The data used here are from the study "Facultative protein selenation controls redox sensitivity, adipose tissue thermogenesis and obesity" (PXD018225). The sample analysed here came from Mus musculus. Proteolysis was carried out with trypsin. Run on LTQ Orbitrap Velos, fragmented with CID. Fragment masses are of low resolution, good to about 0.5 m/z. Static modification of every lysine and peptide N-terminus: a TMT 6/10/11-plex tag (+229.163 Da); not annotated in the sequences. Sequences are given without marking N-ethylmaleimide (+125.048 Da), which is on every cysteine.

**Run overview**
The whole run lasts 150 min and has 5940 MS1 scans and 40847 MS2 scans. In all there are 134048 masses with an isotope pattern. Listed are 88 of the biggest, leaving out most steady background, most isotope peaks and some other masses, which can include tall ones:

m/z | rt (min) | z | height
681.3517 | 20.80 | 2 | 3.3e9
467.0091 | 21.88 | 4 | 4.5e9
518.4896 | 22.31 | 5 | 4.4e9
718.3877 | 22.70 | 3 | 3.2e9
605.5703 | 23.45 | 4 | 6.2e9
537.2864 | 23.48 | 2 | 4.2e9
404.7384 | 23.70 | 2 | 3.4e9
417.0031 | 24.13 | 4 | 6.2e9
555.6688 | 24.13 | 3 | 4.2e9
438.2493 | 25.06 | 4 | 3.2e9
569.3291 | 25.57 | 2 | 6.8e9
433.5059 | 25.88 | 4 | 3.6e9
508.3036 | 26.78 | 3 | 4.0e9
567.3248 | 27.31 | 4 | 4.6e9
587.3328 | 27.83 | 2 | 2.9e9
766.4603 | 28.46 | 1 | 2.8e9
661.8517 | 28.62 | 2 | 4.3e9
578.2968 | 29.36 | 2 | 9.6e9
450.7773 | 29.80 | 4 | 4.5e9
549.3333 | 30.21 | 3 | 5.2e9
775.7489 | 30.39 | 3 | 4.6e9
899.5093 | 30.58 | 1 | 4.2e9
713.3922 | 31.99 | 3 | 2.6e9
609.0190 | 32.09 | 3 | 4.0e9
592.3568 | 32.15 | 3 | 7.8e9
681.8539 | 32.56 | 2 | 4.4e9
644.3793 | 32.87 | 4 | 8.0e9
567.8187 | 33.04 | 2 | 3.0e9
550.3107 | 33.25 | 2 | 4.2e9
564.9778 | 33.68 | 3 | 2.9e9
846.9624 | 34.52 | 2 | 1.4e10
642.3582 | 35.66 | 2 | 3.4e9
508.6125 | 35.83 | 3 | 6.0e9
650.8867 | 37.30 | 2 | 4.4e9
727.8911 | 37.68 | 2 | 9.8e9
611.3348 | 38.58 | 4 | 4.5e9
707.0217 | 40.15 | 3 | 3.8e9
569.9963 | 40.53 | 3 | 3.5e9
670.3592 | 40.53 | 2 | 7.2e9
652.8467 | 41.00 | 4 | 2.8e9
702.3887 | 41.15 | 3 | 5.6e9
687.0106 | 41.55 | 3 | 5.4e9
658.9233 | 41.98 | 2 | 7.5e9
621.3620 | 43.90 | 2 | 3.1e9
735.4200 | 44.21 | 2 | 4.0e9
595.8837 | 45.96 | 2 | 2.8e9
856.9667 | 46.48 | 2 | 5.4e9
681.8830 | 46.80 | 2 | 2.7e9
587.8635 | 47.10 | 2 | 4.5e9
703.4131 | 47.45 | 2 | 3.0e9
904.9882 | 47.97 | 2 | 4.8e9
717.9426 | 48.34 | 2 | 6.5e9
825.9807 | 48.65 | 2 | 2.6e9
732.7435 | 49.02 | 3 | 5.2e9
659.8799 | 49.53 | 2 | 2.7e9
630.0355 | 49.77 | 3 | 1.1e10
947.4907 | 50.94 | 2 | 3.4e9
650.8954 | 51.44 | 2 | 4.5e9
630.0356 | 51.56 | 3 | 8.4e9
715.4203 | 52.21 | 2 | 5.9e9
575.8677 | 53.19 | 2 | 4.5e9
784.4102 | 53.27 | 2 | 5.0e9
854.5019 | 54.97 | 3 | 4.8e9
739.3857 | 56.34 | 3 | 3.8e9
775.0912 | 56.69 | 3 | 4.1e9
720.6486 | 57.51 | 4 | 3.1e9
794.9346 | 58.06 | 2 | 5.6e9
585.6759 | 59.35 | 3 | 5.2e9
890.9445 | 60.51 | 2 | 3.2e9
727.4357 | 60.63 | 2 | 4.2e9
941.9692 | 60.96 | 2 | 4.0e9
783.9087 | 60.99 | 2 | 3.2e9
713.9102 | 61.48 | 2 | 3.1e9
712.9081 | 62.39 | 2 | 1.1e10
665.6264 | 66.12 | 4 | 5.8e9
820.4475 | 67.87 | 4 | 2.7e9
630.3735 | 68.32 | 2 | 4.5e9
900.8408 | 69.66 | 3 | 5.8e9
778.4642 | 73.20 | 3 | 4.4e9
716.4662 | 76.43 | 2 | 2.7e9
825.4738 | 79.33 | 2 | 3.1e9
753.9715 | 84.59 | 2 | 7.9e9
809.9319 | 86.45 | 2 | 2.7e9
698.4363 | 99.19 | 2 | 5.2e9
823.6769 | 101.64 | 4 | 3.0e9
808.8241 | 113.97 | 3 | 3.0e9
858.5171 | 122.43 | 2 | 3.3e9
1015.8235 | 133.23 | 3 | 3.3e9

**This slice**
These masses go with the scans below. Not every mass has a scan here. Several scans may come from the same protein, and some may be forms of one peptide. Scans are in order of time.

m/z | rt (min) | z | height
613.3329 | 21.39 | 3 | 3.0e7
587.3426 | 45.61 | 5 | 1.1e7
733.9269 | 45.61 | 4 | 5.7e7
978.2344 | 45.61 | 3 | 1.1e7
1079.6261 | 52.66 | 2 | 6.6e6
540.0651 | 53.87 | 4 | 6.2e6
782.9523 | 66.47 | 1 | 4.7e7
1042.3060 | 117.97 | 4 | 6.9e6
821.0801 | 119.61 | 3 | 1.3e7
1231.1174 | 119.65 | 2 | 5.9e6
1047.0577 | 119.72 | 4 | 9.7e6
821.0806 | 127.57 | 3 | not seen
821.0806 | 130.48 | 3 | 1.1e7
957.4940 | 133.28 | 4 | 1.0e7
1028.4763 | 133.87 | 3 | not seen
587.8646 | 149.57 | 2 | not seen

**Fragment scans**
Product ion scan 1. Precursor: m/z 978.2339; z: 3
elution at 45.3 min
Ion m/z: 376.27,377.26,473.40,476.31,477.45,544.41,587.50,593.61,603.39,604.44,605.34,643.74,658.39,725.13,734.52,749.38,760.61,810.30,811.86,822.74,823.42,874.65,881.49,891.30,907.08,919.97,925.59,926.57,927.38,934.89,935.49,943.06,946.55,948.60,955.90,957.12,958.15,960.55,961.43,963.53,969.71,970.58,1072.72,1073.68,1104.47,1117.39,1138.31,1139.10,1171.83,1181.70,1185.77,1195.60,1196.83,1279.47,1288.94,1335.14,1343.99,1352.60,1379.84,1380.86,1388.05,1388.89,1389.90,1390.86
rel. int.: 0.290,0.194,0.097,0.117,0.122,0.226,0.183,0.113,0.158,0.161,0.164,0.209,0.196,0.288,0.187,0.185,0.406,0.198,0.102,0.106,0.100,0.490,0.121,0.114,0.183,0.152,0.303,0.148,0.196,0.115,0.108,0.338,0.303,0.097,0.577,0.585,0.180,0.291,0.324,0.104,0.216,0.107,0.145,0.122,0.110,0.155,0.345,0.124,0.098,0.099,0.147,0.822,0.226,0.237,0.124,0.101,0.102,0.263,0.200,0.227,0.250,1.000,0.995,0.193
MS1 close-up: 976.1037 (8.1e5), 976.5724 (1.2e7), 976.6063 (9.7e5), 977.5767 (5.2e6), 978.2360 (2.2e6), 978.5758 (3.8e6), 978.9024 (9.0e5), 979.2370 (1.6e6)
Labelled peaks: 376.27 is y1, 544.41 is y3, 658.39 is y4, 1072.72 is y6, 1185.77 is y7, 593.61 is y7²⁺, 881.49 is y12²⁺, 1117.39 is y15²⁺, 587.50 is b1, 1171.83 is b5, 725.13 is b7²⁺, 760.61 is b8²⁺, 810.30 is b9²⁺, 874.65 is b10²⁺, 1138.31 is b13²⁺, 1195.60 is b14²⁺, 1279.47 is b16²⁺, 925.59 is b4-H2O, 926.57 is b4-H2O 13C, 1073.68 is y6 13C
First choice: KLENCNYAVELGKNPAK
Confidence: 0.99

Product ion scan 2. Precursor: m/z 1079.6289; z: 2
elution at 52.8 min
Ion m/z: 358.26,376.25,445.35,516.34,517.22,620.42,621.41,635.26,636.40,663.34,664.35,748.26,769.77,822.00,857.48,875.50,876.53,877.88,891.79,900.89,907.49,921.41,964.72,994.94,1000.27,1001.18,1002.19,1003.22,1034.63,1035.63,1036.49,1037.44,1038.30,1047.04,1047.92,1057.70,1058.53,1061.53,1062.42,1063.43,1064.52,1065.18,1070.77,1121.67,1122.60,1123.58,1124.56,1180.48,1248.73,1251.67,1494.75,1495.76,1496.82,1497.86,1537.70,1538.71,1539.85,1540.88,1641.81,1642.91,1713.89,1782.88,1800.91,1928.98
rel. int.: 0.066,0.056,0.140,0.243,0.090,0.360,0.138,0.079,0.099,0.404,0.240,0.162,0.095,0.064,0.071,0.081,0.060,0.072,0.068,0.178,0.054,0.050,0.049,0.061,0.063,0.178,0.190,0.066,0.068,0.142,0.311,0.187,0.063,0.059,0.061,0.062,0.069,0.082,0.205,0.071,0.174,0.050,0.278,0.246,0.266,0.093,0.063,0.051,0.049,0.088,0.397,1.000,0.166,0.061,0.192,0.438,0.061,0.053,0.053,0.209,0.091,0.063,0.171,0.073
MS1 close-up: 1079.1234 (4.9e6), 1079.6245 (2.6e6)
Labelled peaks: 376.25 is y1, 620.42 is y3, 1034.63 is y5, 1121.67 is y6, 1494.75 is y9, 748.26 is y9²⁺, 1641.81 is y10, 900.89 is y12²⁺, 445.35 is b2, 516.34 is b3, 663.34 is b4, 907.49 is b6, 1036.49 is b7, 1180.48 is b9, 1537.70 is b10, 1782.88 is y12-NH3, 635.26 is a4, 517.22 is b3 13C, 621.41 is y3 13C, 1037.44 is b7 13C
First choice: QSAFPFESGKPFK selected as M+1
Confidence: 0.99

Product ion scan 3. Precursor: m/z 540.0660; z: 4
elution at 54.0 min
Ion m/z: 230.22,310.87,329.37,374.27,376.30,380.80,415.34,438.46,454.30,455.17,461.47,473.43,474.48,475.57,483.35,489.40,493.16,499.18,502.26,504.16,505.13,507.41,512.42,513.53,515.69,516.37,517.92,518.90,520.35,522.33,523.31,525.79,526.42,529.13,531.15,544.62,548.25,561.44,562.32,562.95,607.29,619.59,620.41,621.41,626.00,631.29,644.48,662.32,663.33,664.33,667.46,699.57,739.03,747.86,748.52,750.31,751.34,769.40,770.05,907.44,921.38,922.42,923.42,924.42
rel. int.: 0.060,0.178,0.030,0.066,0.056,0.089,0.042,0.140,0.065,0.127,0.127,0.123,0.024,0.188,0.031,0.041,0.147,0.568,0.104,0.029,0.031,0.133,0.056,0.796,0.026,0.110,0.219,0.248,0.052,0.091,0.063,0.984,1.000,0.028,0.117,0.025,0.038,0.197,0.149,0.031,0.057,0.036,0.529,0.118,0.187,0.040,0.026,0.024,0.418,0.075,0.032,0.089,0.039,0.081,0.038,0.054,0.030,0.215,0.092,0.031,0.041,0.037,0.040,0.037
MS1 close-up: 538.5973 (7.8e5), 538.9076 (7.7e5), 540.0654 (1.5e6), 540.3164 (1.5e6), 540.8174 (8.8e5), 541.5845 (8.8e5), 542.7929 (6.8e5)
Labelled peaks: 376.30 is y1, 620.41 is y3, 310.87 is y3²⁺, 517.92 is y5²⁺, 561.44 is y6²⁺, 626.00 is y7²⁺, 699.57 is y8²⁺, 747.86 is y9²⁺, 499.18 is y9³⁺, 516.37 is b3, 663.33 is b4, 907.44 is b6, 454.30 is b6²⁺, 518.90 is b7²⁺, 769.40 is b10²⁺, 621.41 is y3 13C, 664.33 is b4 13C
First choice: QSAFPFESGKPFK
Confidence: 0.99

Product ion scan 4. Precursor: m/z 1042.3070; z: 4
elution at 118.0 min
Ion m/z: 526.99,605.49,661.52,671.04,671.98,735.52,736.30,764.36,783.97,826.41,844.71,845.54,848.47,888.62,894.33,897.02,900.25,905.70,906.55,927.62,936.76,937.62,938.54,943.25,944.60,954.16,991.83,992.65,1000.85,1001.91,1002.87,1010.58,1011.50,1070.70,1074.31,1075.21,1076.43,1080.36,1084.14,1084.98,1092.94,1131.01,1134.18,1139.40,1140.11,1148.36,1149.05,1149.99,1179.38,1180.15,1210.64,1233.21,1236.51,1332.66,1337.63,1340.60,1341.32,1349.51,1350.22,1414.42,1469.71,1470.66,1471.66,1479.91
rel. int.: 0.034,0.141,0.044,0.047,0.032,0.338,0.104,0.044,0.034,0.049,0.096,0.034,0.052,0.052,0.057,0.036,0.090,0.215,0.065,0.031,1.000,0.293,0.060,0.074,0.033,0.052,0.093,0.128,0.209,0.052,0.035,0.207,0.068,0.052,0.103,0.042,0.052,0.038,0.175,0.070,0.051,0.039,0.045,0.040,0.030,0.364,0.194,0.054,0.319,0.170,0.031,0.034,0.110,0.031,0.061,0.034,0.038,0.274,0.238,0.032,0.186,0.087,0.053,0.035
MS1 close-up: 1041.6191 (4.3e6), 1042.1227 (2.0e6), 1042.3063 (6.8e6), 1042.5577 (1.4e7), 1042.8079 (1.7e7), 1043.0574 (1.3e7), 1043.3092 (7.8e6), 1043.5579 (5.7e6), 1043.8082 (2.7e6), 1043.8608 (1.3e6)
Labelled peaks: none
First choice: unidentified

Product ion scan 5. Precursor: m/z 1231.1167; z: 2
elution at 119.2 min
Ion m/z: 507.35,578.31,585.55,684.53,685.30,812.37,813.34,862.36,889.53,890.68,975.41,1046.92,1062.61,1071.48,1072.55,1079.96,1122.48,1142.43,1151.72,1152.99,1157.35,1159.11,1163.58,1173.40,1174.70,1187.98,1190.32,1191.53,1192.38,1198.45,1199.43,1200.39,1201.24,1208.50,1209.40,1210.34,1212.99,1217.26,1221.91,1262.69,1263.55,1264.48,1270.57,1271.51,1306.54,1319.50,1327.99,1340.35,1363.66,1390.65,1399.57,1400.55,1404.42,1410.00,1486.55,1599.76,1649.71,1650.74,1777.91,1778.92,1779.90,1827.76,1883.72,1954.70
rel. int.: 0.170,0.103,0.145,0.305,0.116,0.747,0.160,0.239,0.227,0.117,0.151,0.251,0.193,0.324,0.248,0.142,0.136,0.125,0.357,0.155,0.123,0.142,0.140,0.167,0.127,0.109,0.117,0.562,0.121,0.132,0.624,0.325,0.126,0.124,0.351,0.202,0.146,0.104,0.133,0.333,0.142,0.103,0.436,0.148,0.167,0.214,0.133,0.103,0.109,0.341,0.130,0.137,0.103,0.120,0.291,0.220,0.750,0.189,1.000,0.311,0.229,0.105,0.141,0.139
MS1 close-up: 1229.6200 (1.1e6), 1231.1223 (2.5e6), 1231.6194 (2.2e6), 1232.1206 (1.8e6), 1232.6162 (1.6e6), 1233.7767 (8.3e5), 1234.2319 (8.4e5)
Labelled peaks: 507.35 is y2, 578.31 is y3, 812.37 is y5, 1071.48 is y8, 1142.43 is y9, 1199.43 is y10, 1270.57 is y11, 1399.57 is y12, 1486.55 is y13, 1599.76 is y14, 1827.76 is y15, 862.36 is b5, 975.41 is b6, 1062.61 is b7, 1191.53 is b8, 1262.69 is b9, 1319.50 is b10, 1390.65 is b11, 1649.71 is b14, 1883.72 is b16, 1954.70 is b17, 1163.58 is a8, 1221.91 is parent-H2O²⁺, 813.34 is y5 13C, 1072.55 is y8 13C, 1192.38 is b8 13C, 1200.39 is y10 13C, 1263.55 is b9 13C, 1271.51 is y11 13C, 1400.55 is y12 13C, 1650.74 is b14 13C
First choice: LGSFCLSEAGAGSDSFAMK
Confidence: 0.99

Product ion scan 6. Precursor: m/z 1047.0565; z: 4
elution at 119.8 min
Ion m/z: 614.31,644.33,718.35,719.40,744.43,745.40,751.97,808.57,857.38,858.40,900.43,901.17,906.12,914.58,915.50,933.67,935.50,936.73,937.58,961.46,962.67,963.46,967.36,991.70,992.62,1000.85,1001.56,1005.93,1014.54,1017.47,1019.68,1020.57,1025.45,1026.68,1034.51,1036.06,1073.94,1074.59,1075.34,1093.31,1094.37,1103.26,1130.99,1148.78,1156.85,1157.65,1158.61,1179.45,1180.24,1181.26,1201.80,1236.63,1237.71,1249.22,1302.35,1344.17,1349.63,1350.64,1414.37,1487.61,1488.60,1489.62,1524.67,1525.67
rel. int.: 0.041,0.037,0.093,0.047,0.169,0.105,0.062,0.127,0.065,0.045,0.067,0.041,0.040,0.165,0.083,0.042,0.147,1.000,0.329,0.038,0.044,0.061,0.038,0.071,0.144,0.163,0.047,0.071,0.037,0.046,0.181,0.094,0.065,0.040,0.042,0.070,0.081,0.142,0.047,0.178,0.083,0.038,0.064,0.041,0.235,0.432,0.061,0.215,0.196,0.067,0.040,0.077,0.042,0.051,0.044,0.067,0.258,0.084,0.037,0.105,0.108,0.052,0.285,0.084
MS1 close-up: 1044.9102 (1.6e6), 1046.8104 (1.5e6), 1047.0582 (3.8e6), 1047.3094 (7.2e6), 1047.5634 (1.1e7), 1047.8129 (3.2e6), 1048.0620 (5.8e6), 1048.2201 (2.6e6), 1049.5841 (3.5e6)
Labelled peaks: 933.67 is y4, 1074.59 is y15²⁺, 1179.45 is y17²⁺, 1236.63 is y18²⁺, 1349.63 is y20²⁺, 1414.37 is y21²⁺, 718.35 is b4, 961.46 is b6, 614.31 is b8²⁺, 1487.61 is b10, 744.43 is b10²⁺, 857.38 is b12²⁺, 914.58 is b13²⁺, 1019.68 is b15²⁺, 1093.31 is b16²⁺, 1249.22 is b19²⁺, 1156.85 is y26³⁺ or b17²⁺, 719.40 is b4 13C, 1488.60 is b10 13C
First choice: FILDGWHEMEPENPLFQPSPSMNNLVAQ[Deamidated]KK
Confidence: 0.35
Other contenders: FILDGWHEMEPENPLFQ[Deamidated]PSPSMNNLVAQKK, 0.20; FILDGWHEMEPEN[Deamidated]PLFQPSPSMNNLVAQKK, 0.10; FILDGWHEMEPENPLFQPSPSMNN[Deamidated]LVAQKK, 0.10
The peaks do not settle the modification site.

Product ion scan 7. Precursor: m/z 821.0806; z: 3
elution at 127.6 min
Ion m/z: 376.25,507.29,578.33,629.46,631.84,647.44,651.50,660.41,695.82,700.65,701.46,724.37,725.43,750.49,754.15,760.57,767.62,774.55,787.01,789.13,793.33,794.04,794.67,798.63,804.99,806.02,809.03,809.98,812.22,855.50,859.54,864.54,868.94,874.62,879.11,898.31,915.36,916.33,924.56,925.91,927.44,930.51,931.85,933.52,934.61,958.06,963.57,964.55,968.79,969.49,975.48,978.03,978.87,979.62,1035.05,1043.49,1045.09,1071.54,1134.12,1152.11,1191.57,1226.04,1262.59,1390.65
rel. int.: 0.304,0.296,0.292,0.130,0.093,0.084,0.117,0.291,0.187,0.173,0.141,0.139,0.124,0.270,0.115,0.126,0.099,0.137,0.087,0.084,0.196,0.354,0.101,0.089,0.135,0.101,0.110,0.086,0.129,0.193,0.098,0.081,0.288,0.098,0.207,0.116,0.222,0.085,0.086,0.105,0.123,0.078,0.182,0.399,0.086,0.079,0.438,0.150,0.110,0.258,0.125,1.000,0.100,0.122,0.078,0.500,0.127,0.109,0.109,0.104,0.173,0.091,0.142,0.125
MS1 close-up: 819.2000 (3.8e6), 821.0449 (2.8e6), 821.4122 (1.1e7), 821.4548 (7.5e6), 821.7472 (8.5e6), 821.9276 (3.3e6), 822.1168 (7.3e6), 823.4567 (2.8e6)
The same neutral mass as scan 5, in a different charge state, but 8 min later. The peaks in common include scan 5's b6, b8, b9, b11, y2, y3 and y8.
Labelled peaks: 376.25 is y1, 507.29 is y2, 578.33 is y3, 725.43 is y4, 927.44 is y6, 1071.54 is y8, 700.65 is y12²⁺, 975.48 is b6, 1191.57 is b8, 1262.59 is b9, 631.84 is b9²⁺, 660.41 is b10²⁺, 1390.65 is b11, 695.82 is b11²⁺, 724.37 is b12²⁺, 868.94 is b15²⁺, 978.03 is b17²⁺, 1043.49 is b18²⁺, 651.50 is b10-H2O²⁺, 933.52 is b16-H2O²⁺
First choice: LGSFCLSEAGAGSDSFAMK
Confidence: 0.99

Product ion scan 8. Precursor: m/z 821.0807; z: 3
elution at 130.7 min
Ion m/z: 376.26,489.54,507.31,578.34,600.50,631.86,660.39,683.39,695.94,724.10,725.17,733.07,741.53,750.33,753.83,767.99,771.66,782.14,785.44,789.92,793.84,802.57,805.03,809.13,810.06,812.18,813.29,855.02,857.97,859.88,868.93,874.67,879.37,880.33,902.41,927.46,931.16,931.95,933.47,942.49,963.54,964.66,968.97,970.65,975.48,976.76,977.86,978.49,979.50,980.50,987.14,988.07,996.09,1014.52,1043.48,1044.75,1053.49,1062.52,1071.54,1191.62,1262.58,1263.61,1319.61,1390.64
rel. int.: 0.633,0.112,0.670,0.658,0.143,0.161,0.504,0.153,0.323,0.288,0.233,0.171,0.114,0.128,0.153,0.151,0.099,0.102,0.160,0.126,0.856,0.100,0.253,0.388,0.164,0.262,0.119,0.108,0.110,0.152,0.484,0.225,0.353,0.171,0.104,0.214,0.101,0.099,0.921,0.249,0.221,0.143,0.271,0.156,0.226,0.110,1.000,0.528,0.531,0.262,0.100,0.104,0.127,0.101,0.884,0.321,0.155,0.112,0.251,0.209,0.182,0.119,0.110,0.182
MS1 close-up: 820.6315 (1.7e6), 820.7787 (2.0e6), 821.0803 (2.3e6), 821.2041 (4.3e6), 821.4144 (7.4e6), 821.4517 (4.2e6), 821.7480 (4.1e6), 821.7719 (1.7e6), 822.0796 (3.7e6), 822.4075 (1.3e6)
The same precursor as scan 7, but 3 min later. Recurring here: scan 7's b15²⁺, b17²⁺, b18²⁺, y1, y2, y3, y6 and y8.
Labelled peaks: 376.26 is y1, 507.31 is y2, 578.34 is y3, 927.46 is y6, 1014.52 is y7, 1071.54 is y8, 600.50 is y10²⁺, 988.07 is y16²⁺, 975.48 is b6, 1062.52 is b7, 1191.62 is b8, 1262.58 is b9, 631.86 is b9²⁺, 1319.61 is b10, 660.39 is b10²⁺, 1390.64 is b11, 695.94 is b11²⁺, 767.99 is b13²⁺, 868.93 is b15²⁺, 942.49 is b16²⁺, 977.86 is b17²⁺, 1043.48 is b18²⁺, 1053.49 is y8-H2O, 859.88 is b15-H2O²⁺, 933.47 is b16-H2O²⁺, 968.97 is b17-H2O²⁺, 1263.61 is b9 13C
First choice: LGSFCLSEAGAGSDSFAMK
Confidence: 0.99

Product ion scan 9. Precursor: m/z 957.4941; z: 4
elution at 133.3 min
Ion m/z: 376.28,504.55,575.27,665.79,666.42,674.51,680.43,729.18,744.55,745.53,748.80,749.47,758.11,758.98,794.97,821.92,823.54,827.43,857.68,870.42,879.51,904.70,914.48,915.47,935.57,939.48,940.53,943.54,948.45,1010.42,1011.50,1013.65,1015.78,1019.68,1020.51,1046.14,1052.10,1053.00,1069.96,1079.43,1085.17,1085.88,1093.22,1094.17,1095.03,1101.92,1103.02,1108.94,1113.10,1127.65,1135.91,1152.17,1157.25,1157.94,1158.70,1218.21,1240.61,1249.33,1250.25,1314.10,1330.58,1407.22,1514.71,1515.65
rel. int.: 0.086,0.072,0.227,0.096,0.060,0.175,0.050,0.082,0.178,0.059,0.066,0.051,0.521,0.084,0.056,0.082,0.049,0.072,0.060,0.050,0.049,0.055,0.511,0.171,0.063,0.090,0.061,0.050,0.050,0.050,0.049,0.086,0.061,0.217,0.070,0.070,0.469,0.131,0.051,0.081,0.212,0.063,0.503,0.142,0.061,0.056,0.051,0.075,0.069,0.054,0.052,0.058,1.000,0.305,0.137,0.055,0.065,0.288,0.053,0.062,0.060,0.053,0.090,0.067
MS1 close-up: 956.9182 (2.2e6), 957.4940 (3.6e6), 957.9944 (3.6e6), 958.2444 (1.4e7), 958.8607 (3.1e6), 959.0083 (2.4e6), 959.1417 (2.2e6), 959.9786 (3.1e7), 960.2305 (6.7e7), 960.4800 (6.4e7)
Labelled peaks: 376.28 is y1, 575.27 is y3, 674.51 is y4, 665.79 is y10²⁺, 1514.71 is y12, 758.11 is y12²⁺, 821.92 is y13²⁺, 744.55 is b10²⁺, 914.48 is b13²⁺, 1019.68 is b15²⁺, 1093.22 is b16²⁺, 1157.25 is b17²⁺, 1249.33 is b19²⁺, 1515.65 is y12 13C
First choice: FILDGWHEMEPENPLFQPSPSMNNLVAQK
Confidence: 0.90

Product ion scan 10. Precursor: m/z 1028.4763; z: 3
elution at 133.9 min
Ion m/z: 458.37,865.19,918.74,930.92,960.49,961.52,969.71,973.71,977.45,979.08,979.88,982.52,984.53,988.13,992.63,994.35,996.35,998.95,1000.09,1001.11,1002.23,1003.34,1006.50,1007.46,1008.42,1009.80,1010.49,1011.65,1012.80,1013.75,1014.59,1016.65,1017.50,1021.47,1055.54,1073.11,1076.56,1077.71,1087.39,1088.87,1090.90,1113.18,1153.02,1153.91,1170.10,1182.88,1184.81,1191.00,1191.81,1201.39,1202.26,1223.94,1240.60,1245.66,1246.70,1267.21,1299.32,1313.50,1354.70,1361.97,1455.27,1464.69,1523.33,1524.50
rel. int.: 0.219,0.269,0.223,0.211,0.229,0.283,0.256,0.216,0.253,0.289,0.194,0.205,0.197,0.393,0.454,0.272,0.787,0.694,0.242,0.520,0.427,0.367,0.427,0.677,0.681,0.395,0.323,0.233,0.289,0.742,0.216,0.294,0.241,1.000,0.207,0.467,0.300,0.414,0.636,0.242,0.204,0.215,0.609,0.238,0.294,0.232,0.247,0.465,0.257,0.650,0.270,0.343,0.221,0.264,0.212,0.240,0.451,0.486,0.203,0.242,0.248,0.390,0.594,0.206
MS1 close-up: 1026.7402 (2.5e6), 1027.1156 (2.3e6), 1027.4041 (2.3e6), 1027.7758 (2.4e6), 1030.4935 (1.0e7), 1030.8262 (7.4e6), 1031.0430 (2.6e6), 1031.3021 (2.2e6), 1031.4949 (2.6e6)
Labelled peaks: none
First choice: unassigned

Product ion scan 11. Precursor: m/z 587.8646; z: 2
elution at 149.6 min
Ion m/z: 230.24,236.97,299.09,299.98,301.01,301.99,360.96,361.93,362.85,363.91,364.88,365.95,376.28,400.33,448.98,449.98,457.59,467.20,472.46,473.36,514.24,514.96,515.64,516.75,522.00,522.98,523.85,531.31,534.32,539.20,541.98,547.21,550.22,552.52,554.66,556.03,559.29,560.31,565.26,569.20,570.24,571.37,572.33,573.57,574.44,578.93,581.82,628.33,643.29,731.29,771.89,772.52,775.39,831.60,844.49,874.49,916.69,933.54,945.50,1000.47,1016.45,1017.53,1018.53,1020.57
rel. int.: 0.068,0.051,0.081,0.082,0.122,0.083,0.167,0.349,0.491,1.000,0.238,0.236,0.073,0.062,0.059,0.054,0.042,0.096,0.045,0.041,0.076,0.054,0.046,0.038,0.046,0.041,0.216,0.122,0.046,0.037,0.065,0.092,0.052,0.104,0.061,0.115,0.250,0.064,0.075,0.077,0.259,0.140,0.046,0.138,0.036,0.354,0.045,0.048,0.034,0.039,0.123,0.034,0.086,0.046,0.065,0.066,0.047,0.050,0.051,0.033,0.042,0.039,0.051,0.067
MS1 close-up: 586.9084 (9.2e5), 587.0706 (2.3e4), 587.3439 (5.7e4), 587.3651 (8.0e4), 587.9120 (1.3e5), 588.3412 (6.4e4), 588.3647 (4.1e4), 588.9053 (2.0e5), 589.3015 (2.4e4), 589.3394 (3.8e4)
Labelled peaks: none
First choice: no peptide assigned

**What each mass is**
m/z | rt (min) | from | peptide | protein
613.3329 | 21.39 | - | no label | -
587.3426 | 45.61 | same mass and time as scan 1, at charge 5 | KLENCNYAVELGKNPAK | Pls3
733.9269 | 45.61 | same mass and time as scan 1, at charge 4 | KLENCNYAVELGKNPAK | Pls3
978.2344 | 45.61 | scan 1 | KLENCNYAVELGKNPAK | Pls3
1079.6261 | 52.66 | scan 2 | QSAFPFESGKPFK selected as M+1 | Lgals3
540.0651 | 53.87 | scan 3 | QSAFPFESGKPFK | Lgals3
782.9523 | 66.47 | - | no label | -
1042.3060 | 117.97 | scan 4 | no label | -
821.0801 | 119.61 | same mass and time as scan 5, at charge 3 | LGSFCLSEAGAGSDSFAMK | Acadsb
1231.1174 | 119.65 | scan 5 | LGSFCLSEAGAGSDSFAMK | Acadsb
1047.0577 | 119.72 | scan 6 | FILDGWHEMEPENPLFQPSPSMNNLVAQ[Deamidated]KK (only a guess) | Hadh, if the peptide is right
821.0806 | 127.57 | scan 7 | LGSFCLSEAGAGSDSFAMK | Acadsb
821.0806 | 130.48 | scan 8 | LGSFCLSEAGAGSDSFAMK | Acadsb
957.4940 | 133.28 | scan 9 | FILDGWHEMEPENPLFQPSPSMNNLVAQK | Hadh
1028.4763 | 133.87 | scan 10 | no label | -
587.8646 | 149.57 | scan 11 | no label | -